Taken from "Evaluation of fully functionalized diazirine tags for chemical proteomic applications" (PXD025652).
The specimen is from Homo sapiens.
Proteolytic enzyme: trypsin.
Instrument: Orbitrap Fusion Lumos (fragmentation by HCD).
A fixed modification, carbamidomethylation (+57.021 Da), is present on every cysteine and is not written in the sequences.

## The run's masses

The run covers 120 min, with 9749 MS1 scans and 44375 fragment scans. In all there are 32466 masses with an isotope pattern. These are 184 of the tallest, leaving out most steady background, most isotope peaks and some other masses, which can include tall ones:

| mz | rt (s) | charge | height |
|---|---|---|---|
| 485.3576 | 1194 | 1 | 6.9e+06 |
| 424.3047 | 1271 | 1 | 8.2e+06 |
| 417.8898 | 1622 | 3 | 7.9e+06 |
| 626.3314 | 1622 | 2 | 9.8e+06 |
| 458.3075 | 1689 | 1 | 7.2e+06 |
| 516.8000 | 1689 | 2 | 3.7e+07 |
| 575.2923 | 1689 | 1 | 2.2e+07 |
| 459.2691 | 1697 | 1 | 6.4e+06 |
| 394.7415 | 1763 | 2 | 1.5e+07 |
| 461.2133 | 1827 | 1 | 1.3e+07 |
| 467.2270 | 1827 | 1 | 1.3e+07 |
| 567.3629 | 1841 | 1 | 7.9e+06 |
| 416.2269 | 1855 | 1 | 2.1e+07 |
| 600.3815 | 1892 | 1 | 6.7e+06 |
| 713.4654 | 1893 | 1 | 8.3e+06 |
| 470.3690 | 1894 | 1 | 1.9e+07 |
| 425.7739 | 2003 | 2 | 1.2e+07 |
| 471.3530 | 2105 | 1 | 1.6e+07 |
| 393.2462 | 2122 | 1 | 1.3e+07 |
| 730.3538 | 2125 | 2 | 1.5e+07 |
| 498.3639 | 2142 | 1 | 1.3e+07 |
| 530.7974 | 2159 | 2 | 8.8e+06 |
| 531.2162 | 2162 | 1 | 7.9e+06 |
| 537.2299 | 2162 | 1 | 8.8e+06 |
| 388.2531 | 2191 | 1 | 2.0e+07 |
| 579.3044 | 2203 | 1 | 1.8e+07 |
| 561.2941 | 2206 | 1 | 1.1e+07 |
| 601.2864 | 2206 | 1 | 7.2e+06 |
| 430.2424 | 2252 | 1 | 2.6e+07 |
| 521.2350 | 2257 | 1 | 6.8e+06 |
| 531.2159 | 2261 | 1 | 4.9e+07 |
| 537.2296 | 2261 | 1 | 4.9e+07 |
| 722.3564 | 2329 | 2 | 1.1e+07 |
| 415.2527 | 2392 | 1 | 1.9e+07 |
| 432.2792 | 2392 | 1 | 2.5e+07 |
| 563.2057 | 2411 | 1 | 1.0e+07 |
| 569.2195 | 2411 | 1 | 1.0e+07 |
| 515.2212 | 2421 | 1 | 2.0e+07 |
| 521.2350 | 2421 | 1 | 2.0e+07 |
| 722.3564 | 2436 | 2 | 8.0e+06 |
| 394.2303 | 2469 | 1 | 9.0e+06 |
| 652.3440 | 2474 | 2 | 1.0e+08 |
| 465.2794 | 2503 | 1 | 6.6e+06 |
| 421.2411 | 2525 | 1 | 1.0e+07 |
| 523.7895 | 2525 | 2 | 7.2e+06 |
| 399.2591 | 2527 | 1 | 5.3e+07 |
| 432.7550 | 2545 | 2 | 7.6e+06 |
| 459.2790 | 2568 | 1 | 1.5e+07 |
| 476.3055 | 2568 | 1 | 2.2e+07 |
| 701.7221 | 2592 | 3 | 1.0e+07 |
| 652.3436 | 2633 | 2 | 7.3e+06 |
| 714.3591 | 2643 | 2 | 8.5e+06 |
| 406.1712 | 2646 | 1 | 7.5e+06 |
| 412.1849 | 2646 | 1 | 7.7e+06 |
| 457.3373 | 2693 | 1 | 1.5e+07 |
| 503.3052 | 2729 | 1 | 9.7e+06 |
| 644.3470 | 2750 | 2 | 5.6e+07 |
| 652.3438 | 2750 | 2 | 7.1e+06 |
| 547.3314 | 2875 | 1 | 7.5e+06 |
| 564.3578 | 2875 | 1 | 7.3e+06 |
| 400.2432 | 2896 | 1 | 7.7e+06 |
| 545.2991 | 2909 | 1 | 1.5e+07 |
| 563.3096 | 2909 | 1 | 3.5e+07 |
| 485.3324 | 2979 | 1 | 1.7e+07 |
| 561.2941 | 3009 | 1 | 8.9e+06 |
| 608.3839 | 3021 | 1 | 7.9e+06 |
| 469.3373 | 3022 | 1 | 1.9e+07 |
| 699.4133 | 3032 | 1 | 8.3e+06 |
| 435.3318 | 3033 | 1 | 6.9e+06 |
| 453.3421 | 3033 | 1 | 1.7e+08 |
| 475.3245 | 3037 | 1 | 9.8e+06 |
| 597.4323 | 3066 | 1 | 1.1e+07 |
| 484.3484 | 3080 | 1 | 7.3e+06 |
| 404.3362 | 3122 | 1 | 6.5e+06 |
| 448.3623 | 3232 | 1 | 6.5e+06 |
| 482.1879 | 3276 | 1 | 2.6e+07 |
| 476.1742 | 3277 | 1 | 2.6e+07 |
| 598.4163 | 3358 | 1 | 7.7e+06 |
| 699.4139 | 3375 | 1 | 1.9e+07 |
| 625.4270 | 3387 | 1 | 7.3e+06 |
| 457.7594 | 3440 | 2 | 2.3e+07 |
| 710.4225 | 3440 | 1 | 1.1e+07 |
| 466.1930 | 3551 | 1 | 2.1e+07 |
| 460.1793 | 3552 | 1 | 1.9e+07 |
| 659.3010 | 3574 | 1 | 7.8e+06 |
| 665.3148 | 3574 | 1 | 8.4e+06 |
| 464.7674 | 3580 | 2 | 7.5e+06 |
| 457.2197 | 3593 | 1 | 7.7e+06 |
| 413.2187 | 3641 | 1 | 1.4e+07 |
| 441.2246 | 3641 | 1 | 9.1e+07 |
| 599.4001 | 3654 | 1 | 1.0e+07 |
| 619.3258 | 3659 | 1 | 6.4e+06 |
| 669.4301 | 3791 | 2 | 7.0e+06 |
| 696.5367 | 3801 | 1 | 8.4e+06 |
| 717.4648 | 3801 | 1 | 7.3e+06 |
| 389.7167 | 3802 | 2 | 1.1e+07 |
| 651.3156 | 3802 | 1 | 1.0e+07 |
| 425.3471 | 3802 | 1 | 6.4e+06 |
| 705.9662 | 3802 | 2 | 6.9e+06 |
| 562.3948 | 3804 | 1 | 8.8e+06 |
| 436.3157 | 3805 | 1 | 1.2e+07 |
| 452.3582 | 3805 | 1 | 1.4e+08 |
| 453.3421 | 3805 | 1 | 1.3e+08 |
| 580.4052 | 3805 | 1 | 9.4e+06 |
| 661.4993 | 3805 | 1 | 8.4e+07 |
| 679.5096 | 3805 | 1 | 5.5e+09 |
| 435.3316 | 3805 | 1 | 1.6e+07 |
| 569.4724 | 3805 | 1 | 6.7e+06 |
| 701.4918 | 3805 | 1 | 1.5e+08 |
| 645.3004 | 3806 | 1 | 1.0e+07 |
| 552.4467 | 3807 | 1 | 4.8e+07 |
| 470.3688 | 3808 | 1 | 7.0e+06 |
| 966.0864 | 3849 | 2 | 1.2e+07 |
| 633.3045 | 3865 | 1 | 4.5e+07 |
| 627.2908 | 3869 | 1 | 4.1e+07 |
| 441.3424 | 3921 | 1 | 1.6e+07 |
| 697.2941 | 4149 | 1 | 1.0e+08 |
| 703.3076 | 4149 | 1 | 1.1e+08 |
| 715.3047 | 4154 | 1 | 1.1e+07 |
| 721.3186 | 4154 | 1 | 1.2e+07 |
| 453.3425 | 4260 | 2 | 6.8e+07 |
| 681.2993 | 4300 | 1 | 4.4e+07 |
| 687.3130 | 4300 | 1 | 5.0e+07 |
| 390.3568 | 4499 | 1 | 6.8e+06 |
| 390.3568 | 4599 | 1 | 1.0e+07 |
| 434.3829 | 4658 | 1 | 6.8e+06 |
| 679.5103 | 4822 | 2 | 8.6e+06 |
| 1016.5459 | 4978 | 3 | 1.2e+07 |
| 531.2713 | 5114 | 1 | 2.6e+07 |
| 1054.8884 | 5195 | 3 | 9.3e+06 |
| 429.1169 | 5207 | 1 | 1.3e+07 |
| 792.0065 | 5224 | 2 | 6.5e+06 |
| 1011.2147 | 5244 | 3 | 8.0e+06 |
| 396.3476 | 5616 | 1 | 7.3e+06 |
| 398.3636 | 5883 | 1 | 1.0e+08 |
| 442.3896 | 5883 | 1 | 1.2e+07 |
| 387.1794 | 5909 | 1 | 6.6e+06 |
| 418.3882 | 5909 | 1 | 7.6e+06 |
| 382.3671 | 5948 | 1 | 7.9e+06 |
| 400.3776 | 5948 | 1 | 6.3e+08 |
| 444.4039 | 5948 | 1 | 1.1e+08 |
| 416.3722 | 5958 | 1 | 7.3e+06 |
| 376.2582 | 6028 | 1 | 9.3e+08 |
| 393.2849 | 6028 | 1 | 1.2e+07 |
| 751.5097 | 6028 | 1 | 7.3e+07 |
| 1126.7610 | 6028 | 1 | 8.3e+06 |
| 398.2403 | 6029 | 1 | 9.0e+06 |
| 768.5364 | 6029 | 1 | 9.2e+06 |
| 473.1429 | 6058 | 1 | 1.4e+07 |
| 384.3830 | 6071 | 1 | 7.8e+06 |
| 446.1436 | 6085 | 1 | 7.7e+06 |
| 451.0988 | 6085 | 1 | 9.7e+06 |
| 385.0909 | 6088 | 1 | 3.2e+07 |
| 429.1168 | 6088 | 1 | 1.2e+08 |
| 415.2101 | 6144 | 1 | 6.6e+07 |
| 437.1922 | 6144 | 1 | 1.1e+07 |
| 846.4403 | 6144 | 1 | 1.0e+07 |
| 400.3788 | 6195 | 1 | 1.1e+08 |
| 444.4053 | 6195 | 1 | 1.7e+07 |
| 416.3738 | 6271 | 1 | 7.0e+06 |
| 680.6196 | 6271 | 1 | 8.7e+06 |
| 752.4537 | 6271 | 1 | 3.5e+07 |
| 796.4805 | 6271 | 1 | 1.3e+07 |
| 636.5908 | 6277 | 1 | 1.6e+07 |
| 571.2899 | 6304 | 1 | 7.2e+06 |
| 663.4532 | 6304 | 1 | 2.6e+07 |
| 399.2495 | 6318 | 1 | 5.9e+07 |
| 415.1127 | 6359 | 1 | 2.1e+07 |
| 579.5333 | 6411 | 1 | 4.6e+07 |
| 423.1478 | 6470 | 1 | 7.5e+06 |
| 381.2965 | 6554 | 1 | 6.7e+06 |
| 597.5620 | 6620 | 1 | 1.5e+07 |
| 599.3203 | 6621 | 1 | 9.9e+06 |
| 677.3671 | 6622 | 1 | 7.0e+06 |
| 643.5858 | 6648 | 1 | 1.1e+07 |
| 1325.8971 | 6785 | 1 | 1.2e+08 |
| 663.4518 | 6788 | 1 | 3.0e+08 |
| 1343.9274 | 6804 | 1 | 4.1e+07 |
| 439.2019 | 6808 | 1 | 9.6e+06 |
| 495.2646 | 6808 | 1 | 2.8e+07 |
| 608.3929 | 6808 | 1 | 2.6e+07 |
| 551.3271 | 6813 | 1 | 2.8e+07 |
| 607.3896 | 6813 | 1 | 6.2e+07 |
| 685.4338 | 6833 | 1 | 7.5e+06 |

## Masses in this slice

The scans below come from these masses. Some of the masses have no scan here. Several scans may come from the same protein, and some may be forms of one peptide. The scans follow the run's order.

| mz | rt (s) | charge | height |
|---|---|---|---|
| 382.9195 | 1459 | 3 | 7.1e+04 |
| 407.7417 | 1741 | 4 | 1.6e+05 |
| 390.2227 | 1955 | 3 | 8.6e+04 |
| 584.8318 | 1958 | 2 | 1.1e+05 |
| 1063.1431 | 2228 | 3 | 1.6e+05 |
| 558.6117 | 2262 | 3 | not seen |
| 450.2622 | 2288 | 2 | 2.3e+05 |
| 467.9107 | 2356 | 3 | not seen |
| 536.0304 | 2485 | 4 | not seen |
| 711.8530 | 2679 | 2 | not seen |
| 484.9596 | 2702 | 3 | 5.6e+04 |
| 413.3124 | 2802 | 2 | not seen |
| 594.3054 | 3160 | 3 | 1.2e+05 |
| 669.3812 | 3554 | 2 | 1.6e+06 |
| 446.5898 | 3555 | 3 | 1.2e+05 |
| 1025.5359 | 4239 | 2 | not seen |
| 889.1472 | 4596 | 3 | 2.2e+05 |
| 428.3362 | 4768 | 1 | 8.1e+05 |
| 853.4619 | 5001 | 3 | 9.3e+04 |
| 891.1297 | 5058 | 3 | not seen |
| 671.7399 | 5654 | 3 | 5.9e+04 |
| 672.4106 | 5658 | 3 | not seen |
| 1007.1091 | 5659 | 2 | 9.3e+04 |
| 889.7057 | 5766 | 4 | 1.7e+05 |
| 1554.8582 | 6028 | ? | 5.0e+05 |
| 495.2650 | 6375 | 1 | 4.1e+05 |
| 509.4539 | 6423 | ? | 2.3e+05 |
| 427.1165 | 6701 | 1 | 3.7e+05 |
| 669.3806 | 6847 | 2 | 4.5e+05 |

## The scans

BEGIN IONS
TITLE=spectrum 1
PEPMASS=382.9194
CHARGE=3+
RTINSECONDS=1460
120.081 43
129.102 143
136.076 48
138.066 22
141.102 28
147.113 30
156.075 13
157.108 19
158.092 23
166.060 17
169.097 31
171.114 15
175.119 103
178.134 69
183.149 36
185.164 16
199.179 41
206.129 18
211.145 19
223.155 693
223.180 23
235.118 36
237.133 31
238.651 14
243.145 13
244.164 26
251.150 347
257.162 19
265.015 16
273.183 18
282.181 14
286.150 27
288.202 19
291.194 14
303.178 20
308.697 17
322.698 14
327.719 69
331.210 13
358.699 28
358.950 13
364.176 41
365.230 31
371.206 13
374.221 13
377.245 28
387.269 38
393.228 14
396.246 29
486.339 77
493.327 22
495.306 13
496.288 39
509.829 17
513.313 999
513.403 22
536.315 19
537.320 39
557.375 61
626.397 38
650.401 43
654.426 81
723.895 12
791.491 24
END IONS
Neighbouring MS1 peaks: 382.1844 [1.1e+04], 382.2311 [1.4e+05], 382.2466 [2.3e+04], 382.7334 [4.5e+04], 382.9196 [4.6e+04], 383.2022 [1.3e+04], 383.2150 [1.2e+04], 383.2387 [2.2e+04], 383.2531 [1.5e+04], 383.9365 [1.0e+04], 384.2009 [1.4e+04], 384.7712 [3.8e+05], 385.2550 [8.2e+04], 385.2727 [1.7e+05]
Candidates, best first:
  KKVHPAVVIR (99%)
Protein: Large ribosomal subunit protein uL14 (RPL23, P62829)
Marked peaks: 129.102 (b2^2) | 157.108 (y1-H2O) | 158.092 (y1-NH3) | 175.119 (y1) | 238.651 (b4-NH3^2) | 288.202 (y2) | 322.698 (b6-NH3^2) | 327.719 (y6^2) | 331.210 (b6^2) | 377.245 (precursor-NH3^3) | 387.269 (y3) | 396.246 (y7^2) | 486.339 (y4) | 493.327 (b4) | 509.829 (y9^2) | 557.375 (y5) | 654.426 (y6) | 791.491 (y7)

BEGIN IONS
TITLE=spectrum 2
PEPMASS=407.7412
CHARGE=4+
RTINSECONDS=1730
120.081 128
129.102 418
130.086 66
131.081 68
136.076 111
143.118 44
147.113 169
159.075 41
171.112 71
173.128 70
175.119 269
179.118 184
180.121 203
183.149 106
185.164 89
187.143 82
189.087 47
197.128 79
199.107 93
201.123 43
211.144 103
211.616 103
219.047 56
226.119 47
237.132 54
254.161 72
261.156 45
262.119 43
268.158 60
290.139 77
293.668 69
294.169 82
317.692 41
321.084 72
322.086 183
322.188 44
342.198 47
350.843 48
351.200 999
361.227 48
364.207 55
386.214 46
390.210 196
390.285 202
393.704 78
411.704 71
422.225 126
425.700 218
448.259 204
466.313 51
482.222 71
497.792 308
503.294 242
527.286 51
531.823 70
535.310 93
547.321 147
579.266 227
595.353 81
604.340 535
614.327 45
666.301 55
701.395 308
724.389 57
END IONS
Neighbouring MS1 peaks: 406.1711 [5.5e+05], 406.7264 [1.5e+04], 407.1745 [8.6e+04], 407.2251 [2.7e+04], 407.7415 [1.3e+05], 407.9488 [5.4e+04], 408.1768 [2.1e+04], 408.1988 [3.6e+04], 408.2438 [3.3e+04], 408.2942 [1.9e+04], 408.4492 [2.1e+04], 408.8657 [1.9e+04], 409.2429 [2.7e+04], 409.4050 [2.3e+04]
Candidates, best first:
  RHQLVVSSPPRPVR (99%)
Protein: Protein O-mannosyl-transferase 1 (POMT1, Q9Y6A1)
Marked peaks: 175.119 (y1) | 211.616 (b3^2) | 268.158 (b4^2) | 294.169 (b2) | 317.692 (b5^2) | 361.227 (y6^2) | 422.225 (b3) | 448.259 (y8^2) | 497.792 (y9^2) | 535.310 (b4) | 547.321 (y10^2) | 595.353 (y11-NH3^2)

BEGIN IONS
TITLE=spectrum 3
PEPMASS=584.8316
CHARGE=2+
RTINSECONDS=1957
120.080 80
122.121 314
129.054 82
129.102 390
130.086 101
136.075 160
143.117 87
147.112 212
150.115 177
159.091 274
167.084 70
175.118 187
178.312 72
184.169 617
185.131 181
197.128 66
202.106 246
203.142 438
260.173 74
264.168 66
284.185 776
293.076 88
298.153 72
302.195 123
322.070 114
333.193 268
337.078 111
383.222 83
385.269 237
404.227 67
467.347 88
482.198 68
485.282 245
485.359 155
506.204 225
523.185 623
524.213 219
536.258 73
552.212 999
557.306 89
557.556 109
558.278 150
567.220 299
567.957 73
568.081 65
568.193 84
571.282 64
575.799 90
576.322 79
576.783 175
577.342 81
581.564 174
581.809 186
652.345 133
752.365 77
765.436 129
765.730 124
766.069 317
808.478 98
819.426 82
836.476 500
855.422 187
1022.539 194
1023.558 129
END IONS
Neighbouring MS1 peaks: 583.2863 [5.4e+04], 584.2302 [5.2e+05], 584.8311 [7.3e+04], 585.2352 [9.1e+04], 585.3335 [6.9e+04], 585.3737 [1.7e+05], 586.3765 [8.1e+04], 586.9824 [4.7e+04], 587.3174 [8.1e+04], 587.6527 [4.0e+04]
Candidates, best first:
  RQPGAAALAWK (90%)
Protein: Trimeric intracellular cation channel type B (TMEM38B, Q9NVV0)
Marked peaks: 129.102 (y1-H2O) | 130.086 (y1-NH3) | 147.112 (y1) | 159.091 (W immonium) | 333.193 (y2) | 383.222 (b8^2) | 404.227 (y3) | 576.322 (precursor-NH3^2) | 652.345 (b7) | 765.436 (b8) | 808.478 (a9) | 836.476 (b9) | 1022.539 (b10)

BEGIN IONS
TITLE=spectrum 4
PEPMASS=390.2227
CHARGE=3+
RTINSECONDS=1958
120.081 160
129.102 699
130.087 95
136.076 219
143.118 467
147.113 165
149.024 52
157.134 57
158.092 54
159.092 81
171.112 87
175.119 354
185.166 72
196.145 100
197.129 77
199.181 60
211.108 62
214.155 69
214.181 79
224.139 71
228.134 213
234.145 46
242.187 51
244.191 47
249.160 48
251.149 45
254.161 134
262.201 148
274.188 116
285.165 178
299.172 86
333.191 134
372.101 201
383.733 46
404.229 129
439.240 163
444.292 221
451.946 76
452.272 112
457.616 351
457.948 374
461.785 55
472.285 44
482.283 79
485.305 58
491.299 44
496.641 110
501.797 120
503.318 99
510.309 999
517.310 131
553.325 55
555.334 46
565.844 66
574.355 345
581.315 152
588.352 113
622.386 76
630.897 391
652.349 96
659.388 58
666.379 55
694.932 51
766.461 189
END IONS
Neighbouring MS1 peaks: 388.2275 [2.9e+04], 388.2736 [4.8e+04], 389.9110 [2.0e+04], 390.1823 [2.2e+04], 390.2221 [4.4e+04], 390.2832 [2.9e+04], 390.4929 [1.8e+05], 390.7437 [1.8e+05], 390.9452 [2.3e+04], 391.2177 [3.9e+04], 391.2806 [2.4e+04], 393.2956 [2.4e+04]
The same neutral mass as scan 3, at another charge and at about the same time. Shared peaks include that scan's b7, y1, y2 and y3.
Candidates, best first:
  RQPGAAALAWK (99%)
Protein: Trimeric intracellular cation channel type B (TMEM38B, Q9NVV0)
Marked peaks: 129.102 (y1-H2O) | 130.087 (y1-NH3) | 147.113 (y1) | 159.092 (W immonium) | 285.165 (b2) | 333.191 (y2) | 404.229 (y3) | 439.240 (b4) | 517.310 (y4) | 581.315 (b6) | 588.352 (y5) | 652.349 (b7) | 659.388 (y6)

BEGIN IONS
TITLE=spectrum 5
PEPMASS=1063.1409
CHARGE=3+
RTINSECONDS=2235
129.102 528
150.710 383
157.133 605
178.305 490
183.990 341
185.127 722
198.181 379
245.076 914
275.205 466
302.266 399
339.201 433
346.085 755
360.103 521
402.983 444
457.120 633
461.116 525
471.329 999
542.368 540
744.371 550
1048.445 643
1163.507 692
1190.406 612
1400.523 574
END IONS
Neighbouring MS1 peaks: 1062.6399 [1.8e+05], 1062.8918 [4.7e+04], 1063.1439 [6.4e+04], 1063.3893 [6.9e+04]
Candidates, best first:
  DELDQFLDKMDDPDYWRTVQDPMTGR at M+1 (35%)
Protein: Ribosome biogenesis protein BOP1 (BOP1, Q14137), if the peptide is right
Marked peaks: 245.076 (b2) | 1163.507 (y19^2)

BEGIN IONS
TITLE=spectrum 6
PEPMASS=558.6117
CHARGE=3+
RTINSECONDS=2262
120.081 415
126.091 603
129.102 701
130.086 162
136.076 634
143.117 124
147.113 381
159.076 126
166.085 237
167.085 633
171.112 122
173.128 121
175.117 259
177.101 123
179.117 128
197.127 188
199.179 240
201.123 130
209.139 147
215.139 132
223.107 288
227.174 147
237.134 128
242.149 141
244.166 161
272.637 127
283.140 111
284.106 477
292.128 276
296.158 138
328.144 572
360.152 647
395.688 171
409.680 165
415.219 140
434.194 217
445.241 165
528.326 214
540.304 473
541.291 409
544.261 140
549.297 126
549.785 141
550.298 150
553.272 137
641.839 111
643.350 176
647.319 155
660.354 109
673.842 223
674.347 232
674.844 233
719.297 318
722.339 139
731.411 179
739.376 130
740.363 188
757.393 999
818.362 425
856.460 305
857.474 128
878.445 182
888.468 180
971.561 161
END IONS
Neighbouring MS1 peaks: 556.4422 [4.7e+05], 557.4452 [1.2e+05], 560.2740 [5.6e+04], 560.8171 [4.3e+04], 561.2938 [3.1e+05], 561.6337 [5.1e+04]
Candidates, best first:
  HW(+3.99)PFM(+15.99)VVNDAGRPK (90%)
Protein: Heat shock cognate 71 kDa protein (HSPA8, P11142)
Marked peaks: 120.081 (F immonium) | 129.102 (y1-H2O) | 130.086 (y1-NH3) | 147.113 (y1) | 244.166 (y2) | 328.144 (b2) | 360.152 (b5^2) | 409.680 (b6^2) | 528.326 (y5) | 643.350 (y6) | 673.842 (y12^2) | 674.347 (y12^2 M+1) | 674.844 (y12^2 M+2) | 719.297 (b5) | 739.376 (y7-H2O) | 740.363 (y7-NH3) | 757.393 (y7) | 818.362 (b6) | 856.460 (y8)

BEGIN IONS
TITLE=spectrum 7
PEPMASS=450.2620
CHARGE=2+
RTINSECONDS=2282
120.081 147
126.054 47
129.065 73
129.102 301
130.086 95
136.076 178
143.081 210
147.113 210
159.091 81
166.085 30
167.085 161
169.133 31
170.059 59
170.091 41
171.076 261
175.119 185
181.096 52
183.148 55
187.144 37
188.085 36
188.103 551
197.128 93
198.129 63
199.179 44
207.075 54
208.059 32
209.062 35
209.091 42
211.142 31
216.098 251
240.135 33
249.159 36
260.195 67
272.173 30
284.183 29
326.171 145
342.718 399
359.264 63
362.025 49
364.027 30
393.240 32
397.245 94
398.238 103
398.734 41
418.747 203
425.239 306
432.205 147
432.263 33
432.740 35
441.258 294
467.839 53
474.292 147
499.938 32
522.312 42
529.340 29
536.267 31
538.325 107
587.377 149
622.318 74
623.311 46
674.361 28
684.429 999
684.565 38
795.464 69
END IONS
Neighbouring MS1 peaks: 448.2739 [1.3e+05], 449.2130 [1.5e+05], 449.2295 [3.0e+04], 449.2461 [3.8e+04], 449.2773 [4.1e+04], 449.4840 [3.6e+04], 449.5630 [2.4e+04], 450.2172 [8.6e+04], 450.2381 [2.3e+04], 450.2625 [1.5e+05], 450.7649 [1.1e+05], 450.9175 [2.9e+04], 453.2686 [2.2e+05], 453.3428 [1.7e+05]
Candidates, best first:
  NTPLDVIK (99%)
Protein: Tricarboxylate transport protein, mitochondrial (SLC25A1, P53007)
Marked peaks: 129.102 (y1-H2O) | 130.086 (y1-NH3) | 147.113 (y1) | 183.148 (int(PL-CO)) | 188.103 (a2) | 211.142 (int(PL)) | 216.098 (b2) | 260.195 (y2) | 326.171 (int(PLD)) | 342.718 (y6^2) | 359.264 (y3) | 393.240 (y7^2) | 425.239 (int(PLDV)) | 441.258 (precursor-H2O^2) | 474.292 (y4) | 538.325 (int(PLDVI)) | 587.377 (y5) | 622.318 (b6-H2O) | 684.429 (y6)

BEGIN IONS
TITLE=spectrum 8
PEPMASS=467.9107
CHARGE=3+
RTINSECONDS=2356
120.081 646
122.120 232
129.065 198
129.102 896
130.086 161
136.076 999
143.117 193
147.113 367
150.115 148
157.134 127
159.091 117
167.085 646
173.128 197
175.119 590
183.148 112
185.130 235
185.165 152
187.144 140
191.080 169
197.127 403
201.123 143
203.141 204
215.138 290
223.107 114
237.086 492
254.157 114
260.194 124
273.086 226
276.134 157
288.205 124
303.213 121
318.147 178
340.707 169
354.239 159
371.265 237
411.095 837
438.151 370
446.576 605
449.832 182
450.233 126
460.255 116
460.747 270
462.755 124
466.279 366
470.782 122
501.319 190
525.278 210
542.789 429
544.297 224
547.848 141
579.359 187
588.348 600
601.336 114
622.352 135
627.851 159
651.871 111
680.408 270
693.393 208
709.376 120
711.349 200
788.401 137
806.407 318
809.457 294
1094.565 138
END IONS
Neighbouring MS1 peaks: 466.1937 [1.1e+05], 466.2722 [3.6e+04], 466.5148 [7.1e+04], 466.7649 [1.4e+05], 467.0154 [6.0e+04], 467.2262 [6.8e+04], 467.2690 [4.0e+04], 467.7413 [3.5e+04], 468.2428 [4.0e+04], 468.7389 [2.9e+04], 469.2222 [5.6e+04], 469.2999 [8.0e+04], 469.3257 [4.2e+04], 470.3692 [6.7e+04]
Candidates, best first:
  M(+15.99)GIFQETLYKR (99%)
Protein: Nucleotide sugar transporter SLC35B4 (SLC35B4, Q969S0)
Marked peaks: 120.081 (F immonium) | 136.076 (Y immonium) | 175.119 (y1) | 303.213 (y2) | 318.147 (b3) | 340.707 (y5^2) | 446.576 (precursor-CH4SO^3) | 460.255 (y7-H2O^2) | 460.747 (y7-NH3^2) | 466.279 (y3) | 542.789 (y8^2) | 579.359 (y4) | 627.851 (y10^2) | 680.408 (y5) | 809.457 (y6)

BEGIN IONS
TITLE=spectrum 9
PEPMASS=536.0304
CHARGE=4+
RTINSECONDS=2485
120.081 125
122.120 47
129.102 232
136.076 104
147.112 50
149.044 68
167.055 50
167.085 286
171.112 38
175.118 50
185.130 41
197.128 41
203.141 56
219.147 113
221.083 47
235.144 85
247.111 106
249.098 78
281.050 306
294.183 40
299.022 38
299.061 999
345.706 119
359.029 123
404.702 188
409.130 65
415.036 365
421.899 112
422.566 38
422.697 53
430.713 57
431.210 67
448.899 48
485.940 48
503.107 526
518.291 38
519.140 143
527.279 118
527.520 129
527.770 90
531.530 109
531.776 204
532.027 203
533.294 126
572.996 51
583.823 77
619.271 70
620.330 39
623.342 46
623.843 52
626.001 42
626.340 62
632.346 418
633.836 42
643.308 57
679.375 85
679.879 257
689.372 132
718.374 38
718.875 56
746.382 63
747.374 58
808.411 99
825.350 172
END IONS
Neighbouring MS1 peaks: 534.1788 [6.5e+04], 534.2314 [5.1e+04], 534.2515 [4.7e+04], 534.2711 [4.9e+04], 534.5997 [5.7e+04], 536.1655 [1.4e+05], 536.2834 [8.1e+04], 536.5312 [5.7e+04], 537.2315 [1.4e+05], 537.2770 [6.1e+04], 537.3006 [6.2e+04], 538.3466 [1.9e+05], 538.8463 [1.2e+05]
Candidates, best first:
  QHCPLKNPTFLDYVRPR (90%)
Protein: Sterol O-acyltransferase 1 (SOAT1, P35610)
Marked peaks: 120.081 (F immonium) | 136.076 (Y immonium) | 175.118 (y1) | 249.098 (b2-NH3) | 345.706 (y5^2) | 409.130 (b3-NH3) | 421.899 (y10^3) | 430.713 (b7-H2O^2) | 431.210 (b7-NH3^2) | 531.530 (precursor-H2O^4) | 531.776 (precursor-NH3^4) | 532.027 (precursor-NH3^4 M+1) | 533.294 (y8^2) | 583.823 (y9^2) | 619.271 (b5-NH3) | 623.342 (y10-H2O^2) | 623.843 (y10-H2O^2 M+1) | 626.001 (y15^3) | 626.340 (y15^3 M+1) | 632.346 (y10^2) | 689.372 (y11^2) | 746.382 (b6-H2O)

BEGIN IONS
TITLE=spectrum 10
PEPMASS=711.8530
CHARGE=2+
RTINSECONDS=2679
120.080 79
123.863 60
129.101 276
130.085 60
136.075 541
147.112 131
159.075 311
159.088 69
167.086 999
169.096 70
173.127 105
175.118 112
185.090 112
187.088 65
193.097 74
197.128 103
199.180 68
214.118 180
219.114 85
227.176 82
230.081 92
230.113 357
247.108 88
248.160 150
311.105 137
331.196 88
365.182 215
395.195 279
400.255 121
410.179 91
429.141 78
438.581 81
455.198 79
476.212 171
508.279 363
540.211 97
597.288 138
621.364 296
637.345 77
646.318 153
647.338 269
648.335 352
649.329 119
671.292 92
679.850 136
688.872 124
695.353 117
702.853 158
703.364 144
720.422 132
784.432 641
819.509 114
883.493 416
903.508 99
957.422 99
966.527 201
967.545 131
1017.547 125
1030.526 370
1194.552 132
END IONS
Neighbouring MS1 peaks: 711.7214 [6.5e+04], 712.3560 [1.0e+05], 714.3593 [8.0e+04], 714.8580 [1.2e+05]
Candidates, best first:
  TGAYM(+15.99)VYILM(+15.99)TK (99%)
Protein: Very long chain fatty acid elongase 6 (ELOVL6, Q9H5J4)
Marked peaks: 129.101 (y1-H2O) | 130.085 (y1-NH3) | 136.075 (Y immonium) | 147.112 (y1) | 159.075 (b2) | 230.113 (b3) | 248.160 (y2) | 331.196 (y3-CH4SO) | 395.195 (y3) | 476.212 (b5-CH4SO) | 508.279 (y4) | 540.211 (b5) | 621.364 (y5) | 679.850 (precursor-CH4SO^2) | 702.853 (precursor-H2O^2) | 784.432 (y6) | 883.493 (y7) | 966.527 (y8-CH4SO) | 1030.526 (y8)

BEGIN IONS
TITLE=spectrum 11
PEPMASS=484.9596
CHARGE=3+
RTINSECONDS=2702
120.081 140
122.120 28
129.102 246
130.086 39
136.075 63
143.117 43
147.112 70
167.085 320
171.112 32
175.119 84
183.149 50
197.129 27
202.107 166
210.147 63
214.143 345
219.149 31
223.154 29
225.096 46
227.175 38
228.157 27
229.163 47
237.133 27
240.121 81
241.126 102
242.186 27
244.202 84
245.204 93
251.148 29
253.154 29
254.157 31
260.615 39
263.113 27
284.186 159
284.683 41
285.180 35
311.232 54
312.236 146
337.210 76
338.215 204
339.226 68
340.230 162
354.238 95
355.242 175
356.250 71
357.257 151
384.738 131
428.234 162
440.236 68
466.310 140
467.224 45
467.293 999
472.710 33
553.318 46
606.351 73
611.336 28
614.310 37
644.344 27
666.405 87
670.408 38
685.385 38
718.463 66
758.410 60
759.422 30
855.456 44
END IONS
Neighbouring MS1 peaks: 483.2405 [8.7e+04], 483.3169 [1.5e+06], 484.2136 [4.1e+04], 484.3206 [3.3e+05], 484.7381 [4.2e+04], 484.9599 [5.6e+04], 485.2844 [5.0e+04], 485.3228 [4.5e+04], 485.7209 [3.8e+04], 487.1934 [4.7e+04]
Candidates, best first:
  LKGLEFVLIHQR (90%)
Protein: Delta(24)-sterol reductase (DHCR24, Q15392)
Marked peaks: 120.081 (F immonium) | 175.119 (y1) | 242.186 (b2) | 440.236 (y3) | 553.318 (y4) | 606.351 (y10^2) | 666.405 (y5)

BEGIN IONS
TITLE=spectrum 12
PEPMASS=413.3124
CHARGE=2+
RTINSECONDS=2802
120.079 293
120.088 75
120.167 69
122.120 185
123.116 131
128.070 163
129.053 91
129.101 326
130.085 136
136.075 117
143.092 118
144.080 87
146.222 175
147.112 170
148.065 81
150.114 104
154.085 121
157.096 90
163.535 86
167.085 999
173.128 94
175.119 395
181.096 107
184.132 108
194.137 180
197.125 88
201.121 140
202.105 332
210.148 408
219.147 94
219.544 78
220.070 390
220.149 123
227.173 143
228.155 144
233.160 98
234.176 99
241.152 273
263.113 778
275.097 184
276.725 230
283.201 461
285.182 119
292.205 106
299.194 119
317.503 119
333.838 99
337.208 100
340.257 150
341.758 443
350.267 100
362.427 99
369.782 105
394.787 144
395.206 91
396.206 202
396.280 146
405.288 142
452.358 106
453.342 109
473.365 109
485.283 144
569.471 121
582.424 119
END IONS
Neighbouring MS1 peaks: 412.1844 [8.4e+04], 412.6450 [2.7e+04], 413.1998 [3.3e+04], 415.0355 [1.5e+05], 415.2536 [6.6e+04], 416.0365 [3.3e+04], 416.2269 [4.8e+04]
Candidates, best first:
  IILLLLK (80%)
Protein: ER lumen protein-retaining receptor 1 (KDELR1, P24390) (or a close relative), if the peptide is right
Marked peaks: 129.101 (y1-H2O) | 130.085 (y1-NH3) | 147.112 (y1) | 227.173 (b2) | 340.257 (b3) | 453.342 (b4) | 582.424 (y5-NH3)

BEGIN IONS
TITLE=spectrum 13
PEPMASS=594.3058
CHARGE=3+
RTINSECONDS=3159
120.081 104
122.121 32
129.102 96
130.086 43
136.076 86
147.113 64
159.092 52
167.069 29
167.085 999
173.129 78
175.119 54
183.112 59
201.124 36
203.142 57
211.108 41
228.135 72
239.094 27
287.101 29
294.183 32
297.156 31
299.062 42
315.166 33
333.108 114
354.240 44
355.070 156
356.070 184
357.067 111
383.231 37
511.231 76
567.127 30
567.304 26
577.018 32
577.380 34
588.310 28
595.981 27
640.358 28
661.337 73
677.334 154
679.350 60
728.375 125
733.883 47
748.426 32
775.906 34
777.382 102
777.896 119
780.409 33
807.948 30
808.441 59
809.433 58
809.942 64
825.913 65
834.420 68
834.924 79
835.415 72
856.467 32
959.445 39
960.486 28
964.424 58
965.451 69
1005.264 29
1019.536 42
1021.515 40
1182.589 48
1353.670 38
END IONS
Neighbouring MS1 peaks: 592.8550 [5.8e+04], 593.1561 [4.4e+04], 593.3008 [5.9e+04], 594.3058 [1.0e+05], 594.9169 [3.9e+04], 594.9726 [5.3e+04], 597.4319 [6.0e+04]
Candidates, best first:
  LNSIGNYYKPW(+3.99)FFK (85%)
Protein: Delta(24)-sterol reductase (DHCR24, Q15392)
Marked peaks: 120.081 (F immonium) | 129.102 (y1-H2O) | 130.086 (y1-NH3) | 136.076 (Y immonium) | 147.113 (y1) | 159.092 (W immonium) | 211.108 (b2-NH3) | 228.135 (b2) | 294.183 (y2) | 297.156 (b3-H2O) | 315.166 (b3) | 588.310 (precursor-H2O^3) | 677.334 (y10^2) | 728.375 (y5) | 733.883 (y11^2) | 777.382 (y12^2) | 825.913 (y13-NH3^2) | 834.420 (y13^2) | 834.924 (y13^2 M+1) | 856.467 (y6) | 1019.536 (y7) | 1182.589 (y8) | 1353.670 (y10)

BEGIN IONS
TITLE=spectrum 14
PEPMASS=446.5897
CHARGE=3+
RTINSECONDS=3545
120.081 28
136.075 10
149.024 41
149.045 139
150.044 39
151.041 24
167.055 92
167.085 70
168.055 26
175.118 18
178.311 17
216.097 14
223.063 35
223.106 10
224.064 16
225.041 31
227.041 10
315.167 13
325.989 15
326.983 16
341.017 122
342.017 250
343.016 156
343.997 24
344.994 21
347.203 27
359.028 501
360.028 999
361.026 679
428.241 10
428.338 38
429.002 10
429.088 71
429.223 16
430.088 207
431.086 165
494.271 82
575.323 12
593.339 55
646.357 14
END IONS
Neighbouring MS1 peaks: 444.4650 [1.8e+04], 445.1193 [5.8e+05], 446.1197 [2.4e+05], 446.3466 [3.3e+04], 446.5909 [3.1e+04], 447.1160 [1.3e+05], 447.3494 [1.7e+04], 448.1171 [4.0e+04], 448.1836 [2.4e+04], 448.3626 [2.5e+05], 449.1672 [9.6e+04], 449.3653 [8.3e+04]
Candidates, best first:
  SQVLFAVVFTAR (90%)
Protein: ER lumen protein-retaining receptor 1 (KDELR1, P24390)
Marked peaks: 120.081 (F immonium) | 175.118 (y1) | 216.097 (b2) | 315.167 (b3) | 347.203 (y3) | 494.271 (y4) | 575.323 (b5) | 593.339 (y5) | 646.357 (b6)

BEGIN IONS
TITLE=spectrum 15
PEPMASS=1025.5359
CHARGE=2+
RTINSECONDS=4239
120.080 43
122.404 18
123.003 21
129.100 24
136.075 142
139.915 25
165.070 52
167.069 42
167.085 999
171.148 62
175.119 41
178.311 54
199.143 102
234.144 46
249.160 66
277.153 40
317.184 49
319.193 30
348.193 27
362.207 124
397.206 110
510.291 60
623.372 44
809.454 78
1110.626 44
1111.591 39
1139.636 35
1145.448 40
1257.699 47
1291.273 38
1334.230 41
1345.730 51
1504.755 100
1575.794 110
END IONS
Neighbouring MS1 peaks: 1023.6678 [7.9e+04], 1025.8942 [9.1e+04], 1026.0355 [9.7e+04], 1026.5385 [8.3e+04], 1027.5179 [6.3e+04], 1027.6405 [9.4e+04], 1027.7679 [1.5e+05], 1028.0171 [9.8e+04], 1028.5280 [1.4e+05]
Candidates, best first:
  VVYIACSFTTVWLIYSK (99%)
Protein: ER lumen protein-retaining receptor 1 (KDELR1, P24390)
Marked peaks: 120.080 (F immonium) | 129.100 (y1-H2O) | 136.075 (Y immonium) | 171.148 (a2) | 199.143 (b2) | 234.144 (y2) | 348.193 (int(YIA)) | 362.207 (b3) | 397.206 (y3) | 510.291 (y4) | 623.372 (y5) | 809.454 (y6) | 1110.626 (y9) | 1257.699 (y10) | 1504.755 (y12) | 1575.794 (y13)

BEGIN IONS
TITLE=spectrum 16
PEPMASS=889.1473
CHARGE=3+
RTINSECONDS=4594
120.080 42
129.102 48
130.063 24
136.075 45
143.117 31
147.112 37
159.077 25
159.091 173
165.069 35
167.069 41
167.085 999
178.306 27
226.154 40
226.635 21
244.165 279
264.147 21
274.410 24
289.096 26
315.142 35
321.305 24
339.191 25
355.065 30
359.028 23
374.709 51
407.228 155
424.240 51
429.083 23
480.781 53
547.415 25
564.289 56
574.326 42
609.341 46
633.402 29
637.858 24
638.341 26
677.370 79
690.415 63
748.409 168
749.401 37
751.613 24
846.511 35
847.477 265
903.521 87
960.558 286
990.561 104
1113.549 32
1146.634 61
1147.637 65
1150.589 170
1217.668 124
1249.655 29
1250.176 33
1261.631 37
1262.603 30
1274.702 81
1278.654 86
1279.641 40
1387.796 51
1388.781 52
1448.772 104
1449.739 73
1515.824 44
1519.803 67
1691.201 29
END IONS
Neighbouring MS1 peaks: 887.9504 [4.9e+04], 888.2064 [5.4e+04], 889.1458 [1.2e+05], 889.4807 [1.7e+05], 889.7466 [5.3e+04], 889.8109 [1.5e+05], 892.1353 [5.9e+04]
Candidates, best first:
  HGQAGLLAVLWAGLQCSGGVGLLYPK (99%)
Protein: Transmembrane reductase CYB561D2 (CYB561D2, O14569)
Marked peaks: 129.102 (y1-H2O) | 136.075 (Y immonium) | 147.112 (y1) | 159.091 (W immonium) | 226.154 (y2-H2O) | 244.165 (y2) | 289.096 (int(QC)) | 315.142 (int(WAG)) | 339.191 (b7^2) | 374.709 (b8^2) | 407.228 (y3) | 424.240 (b9^2) | 480.781 (b10^2) | 564.289 (b6) | 609.341 (b12^2) | 633.402 (y5) | 637.858 (b13^2) | 677.370 (b7) | 690.415 (y6) | 748.409 (b8) | 846.511 (y8) | 847.477 (b9) | 903.521 (y9) | 960.558 (b10) | 990.561 (y10) | 1146.634 (b11) | 1147.637 (b11 M+1) | 1150.589 (y11) | 1217.668 (b12) | 1261.631 (y12-NH3) | 1274.702 (b13) | 1278.654 (y12) | 1387.796 (b14) | 1448.772 (y14) | 1515.824 (b15) | 1519.803 (y15)

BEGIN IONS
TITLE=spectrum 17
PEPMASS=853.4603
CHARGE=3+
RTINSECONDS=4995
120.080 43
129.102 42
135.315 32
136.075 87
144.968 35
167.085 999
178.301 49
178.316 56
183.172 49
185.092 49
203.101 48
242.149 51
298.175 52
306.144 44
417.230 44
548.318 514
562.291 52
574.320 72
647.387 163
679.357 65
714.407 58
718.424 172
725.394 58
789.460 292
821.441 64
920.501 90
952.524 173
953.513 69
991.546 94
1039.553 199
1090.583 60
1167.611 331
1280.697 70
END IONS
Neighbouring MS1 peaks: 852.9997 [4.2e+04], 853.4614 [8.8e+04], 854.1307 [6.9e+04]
Candidates, best first:
  TTLTYVAAVAVGMLGASYAAVPLYR (99%)
Protein: Cytochrome c oxidase assembly protein COX11, mitochondrial (COX11, Q9Y6N1)
Marked peaks: 136.075 (Y immonium) | 185.092 (b2-H2O) | 203.101 (b2) | 242.149 (int(VAA)) | 298.175 (b3-H2O) | 306.144 (int(YAA)) | 417.230 (b4) | 548.318 (y4) | 562.291 (b5-H2O) | 647.387 (y5) | 679.357 (b6) | 718.424 (y6) | 789.460 (y7) | 821.441 (b8) | 920.501 (b9) | 952.524 (y8) | 991.546 (b10) | 1039.553 (y9) | 1167.611 (y11) | 1280.697 (y12)

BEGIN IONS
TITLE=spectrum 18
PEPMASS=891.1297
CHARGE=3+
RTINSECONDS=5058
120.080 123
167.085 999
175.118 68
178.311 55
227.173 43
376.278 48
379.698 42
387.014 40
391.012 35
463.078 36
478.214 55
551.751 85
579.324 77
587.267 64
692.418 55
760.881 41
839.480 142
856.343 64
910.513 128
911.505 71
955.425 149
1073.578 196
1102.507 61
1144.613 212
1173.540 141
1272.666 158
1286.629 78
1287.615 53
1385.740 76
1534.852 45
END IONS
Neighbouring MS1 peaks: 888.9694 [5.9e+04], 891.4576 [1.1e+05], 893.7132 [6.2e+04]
Candidates, best first:
  TSEHMAAAGVFALLQAYAFLQYLR (99%)
Protein: Dolichyl-diphosphooligosaccharide--protein glycosyltransferase subunit STT3B (STT3B, Q8TCJ2)
Marked peaks: 120.080 (F immonium) | 175.118 (y1) | 227.173 (int(LL)) | 478.214 (b10^2) | 551.751 (b11^2) | 579.324 (y4) | 587.267 (b12^2) | 692.418 (y5) | 839.480 (y6) | 910.513 (y7) | 955.425 (b10) | 1073.578 (y8) | 1102.507 (b11) | 1144.613 (y9) | 1173.540 (b12) | 1272.666 (y10) | 1286.629 (b13) | 1385.740 (y11)

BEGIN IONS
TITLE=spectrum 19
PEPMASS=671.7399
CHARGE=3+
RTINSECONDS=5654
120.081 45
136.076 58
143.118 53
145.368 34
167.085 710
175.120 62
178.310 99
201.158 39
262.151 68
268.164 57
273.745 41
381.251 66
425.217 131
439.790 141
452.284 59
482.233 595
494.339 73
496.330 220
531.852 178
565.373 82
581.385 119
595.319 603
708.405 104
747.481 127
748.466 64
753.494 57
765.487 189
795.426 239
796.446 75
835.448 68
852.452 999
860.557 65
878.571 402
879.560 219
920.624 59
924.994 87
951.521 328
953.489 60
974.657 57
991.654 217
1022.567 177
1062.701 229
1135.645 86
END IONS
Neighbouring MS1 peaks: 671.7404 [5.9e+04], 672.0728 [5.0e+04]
Candidates, best first:
  APVLALSLLLAVGSLIGYSR (99%)
Protein: Sugar phosphate exchanger 3 (SLC37A3, Q8NCC5)
Marked peaks: 136.076 (Y immonium) | 175.120 (y1) | 262.151 (y2) | 268.164 (b3) | 381.251 (b4) | 425.217 (y3) | 452.284 (b5) | 482.233 (y4) | 565.373 (b6) | 595.319 (y5) | 708.405 (y6) | 747.481 (b8-H2O) | 765.487 (b8) | 795.426 (y7) | 852.452 (y8) | 860.557 (b9-H2O) | 878.571 (b9) | 951.521 (y9) | 991.654 (b10) | 1022.567 (y10) | 1062.701 (b11) | 1135.645 (y11)

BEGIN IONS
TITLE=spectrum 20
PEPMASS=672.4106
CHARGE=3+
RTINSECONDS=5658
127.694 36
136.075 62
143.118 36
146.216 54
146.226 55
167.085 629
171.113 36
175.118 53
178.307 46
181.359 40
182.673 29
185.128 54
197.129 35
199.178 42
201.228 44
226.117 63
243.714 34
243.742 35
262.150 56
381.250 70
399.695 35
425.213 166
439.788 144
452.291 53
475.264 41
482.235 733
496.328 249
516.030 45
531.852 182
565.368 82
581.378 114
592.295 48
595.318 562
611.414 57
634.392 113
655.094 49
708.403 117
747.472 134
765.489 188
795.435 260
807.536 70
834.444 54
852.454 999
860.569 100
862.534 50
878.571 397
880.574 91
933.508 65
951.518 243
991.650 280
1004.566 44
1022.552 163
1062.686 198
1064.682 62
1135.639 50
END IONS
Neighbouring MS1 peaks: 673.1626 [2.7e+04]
Candidates, best first:
  APVLALSLLLAVGSLIGYSR at M+2 (99%)
Protein: Sugar phosphate exchanger 3 (SLC37A3, Q8NCC5)
Marked peaks: 136.075 (Y immonium) | 143.118 (int(AV-CO)) | 171.113 (int(AV)) | 175.118 (y1) | 185.128 (int(LA)) | 197.129 (int(PV)) | 262.150 (y2) | 381.250 (b4) | 425.213 (y3) | 452.291 (b5) | 482.235 (y4) | 565.368 (b6) | 595.318 (y5) | 634.392 (b7-H2O) | 708.403 (y6) | 747.472 (b8-H2O) | 765.489 (b8) | 795.435 (y7) | 834.444 (y8-H2O) | 852.454 (y8) | 860.569 (b9-H2O) | 878.571 (b9) | 933.508 (y9-H2O) | 951.518 (y9) | 991.650 (b10) | 1022.552 (y10) | 1062.686 (b11) | 1135.639 (y11)

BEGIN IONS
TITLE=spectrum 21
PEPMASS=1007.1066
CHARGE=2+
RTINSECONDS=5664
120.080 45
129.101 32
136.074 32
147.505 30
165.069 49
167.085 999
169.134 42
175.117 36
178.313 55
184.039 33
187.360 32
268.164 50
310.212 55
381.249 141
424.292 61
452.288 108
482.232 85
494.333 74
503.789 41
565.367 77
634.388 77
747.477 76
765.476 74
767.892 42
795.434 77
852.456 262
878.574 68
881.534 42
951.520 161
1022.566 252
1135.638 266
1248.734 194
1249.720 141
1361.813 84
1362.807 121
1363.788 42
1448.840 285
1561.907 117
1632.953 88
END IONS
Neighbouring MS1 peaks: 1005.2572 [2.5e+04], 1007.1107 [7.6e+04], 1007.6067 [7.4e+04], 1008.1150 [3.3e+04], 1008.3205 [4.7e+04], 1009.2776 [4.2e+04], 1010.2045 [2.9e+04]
The same neutral mass as scan 19, in a different charge state and at about the same time. Recurring here: that scan's b9, y1, y4, y7, y8, y9, y10 and y11.
Candidates, best first:
  APVLALSLLLAVGSLIGYSR (99%)
Protein: Sugar phosphate exchanger 3 (SLC37A3, Q8NCC5)
Marked peaks: 136.074 (Y immonium) | 175.117 (y1) | 268.164 (b3) | 310.212 (int(PVL)) | 381.249 (b4) | 424.292 (a5) | 452.288 (b5) | 482.232 (y4) | 494.333 (int(PVLAL)) | 565.367 (b6) | 634.388 (b7-H2O) | 747.477 (b8-H2O) | 765.476 (b8) | 795.434 (y7) | 852.456 (y8) | 878.574 (b9) | 951.520 (y9) | 1022.566 (y10) | 1135.638 (y11) | 1248.734 (y12) | 1361.813 (y13) | 1362.807 (y13 M+1) | 1448.840 (y14) | 1561.907 (y15) | 1632.953 (y16)

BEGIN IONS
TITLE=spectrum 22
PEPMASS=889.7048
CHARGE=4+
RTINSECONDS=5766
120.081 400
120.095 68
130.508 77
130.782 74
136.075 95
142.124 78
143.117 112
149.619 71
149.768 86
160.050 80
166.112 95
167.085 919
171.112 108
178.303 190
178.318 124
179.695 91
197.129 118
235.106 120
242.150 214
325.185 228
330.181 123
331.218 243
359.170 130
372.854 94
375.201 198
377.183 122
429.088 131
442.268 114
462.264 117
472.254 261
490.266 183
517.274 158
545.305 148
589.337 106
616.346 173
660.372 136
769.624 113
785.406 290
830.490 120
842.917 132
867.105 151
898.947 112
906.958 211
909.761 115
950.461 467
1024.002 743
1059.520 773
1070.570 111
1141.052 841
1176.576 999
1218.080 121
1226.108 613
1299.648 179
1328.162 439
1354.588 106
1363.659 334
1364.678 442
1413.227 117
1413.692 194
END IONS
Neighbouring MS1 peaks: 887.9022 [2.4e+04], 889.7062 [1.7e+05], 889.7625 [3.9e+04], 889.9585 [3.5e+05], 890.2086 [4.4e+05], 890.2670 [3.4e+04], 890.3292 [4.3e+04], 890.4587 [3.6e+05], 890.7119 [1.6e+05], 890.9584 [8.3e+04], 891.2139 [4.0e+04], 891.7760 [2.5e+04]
Candidates, best first:
  AAFSLVAAVAGFVAYAFSQDSLTHAVESWLDRR (99%)
Protein: Transmembrane protein 177 (TMEM177, Q53S58)
Marked peaks: 120.081 (F immonium) | 136.075 (Y immonium) | 143.117 (int(VA-CO)) | 166.112 (y2^2) | 171.112 (int(VA)) | 235.106 (int(FS)) | 242.150 (int(VAA)) | 331.218 (y2) | 359.170 (b4-H2O) | 375.201 (int(VAGF)) | 377.183 (b4) | 472.254 (b5-H2O) | 490.266 (b5) | 589.337 (b6) | 660.372 (b7) | 785.406 (y13^2) | 830.490 (b9) | 842.917 (y14^2) | 906.958 (y15^2) | 950.461 (y16^2) | 1024.002 (y17^2) | 1059.520 (y18^2) | 1141.052 (y19^2) | 1176.576 (y20^2) | 1226.108 (y21^2) | 1299.648 (y22^2) | 1328.162 (y23^2) | 1363.659 (y24^2) | 1413.227 (y25^2)

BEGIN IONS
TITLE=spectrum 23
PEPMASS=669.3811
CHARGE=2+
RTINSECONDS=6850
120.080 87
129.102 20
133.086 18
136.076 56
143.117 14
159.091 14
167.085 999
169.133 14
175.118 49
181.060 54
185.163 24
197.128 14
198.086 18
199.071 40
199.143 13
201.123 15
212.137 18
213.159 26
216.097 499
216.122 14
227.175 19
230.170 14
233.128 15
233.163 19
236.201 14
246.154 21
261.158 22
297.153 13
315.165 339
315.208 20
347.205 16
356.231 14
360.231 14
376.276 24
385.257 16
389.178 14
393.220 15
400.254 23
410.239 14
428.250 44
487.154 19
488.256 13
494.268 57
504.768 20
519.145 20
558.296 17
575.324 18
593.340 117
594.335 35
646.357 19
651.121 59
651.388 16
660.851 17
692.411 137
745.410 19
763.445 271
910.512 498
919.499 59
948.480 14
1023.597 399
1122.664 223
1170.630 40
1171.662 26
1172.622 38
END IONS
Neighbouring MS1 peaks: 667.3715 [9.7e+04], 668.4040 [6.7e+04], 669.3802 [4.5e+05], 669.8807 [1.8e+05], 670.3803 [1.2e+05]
Same neutral mass as scan 14, in a different charge state, but 55 min later. The peaks in common include that scan's b2, b3, b5, b6, y1, y3, y4 and y5.
Candidates, best first:
  SQVLFAVVFTAR (99%)
Protein: ER lumen protein-retaining receptor 1 (KDELR1, P24390)
Marked peaks: 120.080 (F immonium) | 175.118 (y1) | 185.163 (int(VL-CO)) | 198.086 (b2-H2O) | 199.071 (b2-NH3) | 199.143 (int(VV)) | 213.159 (int(VL)) | 216.097 (b2) | 233.163 (int(LF-CO)) | 246.154 (y2) | 261.158 (int(LF)) | 297.153 (b3-H2O) | 315.165 (b3) | 347.205 (y3) | 400.254 (a4) | 410.239 (b4-H2O) | 428.250 (b4) | 494.268 (y4) | 558.296 (b5-NH3) | 575.324 (b5) | 593.340 (y5) | 646.357 (b6) | 692.411 (y6) | 763.445 (y7) | 910.512 (y8) | 1023.597 (y9) | 1122.664 (y10)

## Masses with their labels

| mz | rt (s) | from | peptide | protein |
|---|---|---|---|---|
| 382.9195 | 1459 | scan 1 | KKVHPAVVIR | RPL23 |
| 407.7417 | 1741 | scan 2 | RHQLVVSSPPRPVR | POMT1 |
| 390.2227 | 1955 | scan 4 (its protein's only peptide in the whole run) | RQPGAAALAWK | TMEM38B (rests on one peptide) |
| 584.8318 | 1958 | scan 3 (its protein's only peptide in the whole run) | RQPGAAALAWK | TMEM38B (rests on one peptide) |
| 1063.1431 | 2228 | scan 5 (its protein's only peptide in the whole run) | DELDQFLDKMDDPDYWRTVQDPMTGR at M+1 (only a guess) | BOP1, if the peptide is right (rests on one peptide) |
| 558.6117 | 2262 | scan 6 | HW(+3.99)PFM(+15.99)VVNDAGRPK | HSPA8 |
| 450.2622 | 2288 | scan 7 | NTPLDVIK | SLC25A1 |
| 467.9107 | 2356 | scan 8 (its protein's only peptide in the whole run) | M(+15.99)GIFQETLYKR | SLC35B4 (rests on one peptide) |
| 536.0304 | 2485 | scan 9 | QHCPLKNPTFLDYVRPR | SOAT1 |
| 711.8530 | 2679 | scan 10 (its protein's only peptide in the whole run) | TGAYM(+15.99)VYILM(+15.99)TK | ELOVL6 (rests on one peptide) |
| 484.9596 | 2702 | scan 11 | LKGLEFVLIHQR | DHCR24 |
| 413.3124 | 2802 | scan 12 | IILLLLK (uncertain) | KDELR1 (or a close relative), if the peptide is right |
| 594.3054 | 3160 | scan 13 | LNSIGNYYKPW(+3.99)FFK | DHCR24 |
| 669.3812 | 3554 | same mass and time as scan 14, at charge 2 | SQVLFAVVFTAR | KDELR1 |
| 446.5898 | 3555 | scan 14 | SQVLFAVVFTAR | KDELR1 |
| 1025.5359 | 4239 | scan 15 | VVYIACSFTTVWLIYSK | KDELR1 |
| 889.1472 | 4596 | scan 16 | HGQAGLLAVLWAGLQCSGGVGLLYPK | CYB561D2 |
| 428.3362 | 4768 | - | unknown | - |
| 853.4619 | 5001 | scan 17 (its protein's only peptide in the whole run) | TTLTYVAAVAVGMLGASYAAVPLYR | COX11 (rests on one peptide) |
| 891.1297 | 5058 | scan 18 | TSEHMAAAGVFALLQAYAFLQYLR | STT3B |
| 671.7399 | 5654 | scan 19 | APVLALSLLLAVGSLIGYSR | SLC37A3 |
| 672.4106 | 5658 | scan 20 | APVLALSLLLAVGSLIGYSR at M+2 | SLC37A3 |
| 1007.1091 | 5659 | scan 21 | APVLALSLLLAVGSLIGYSR | SLC37A3 |
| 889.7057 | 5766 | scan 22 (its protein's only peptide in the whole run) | AAFSLVAAVAGFVAYAFSQDSLTHAVESWLDRR | TMEM177 (rests on one peptide) |
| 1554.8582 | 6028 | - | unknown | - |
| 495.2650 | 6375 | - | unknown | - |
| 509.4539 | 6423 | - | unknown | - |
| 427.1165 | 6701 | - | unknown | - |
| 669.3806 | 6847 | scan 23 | SQVLFAVVFTAR | KDELR1 |

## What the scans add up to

- Scans 11 and 13: 2 peptides of Delta(24)-sterol reductase (DHCR24, Q15392). These scans cover residues 20-31 and 293-306 of its 516 residues.
- Scans 14, 15 and 23: 2 peptides of ER lumen protein-retaining receptor 1 (KDELR1, P24390). These scans cover residues 36-47 and 65-81 of its 212 residues. Scan 12 may belong here too.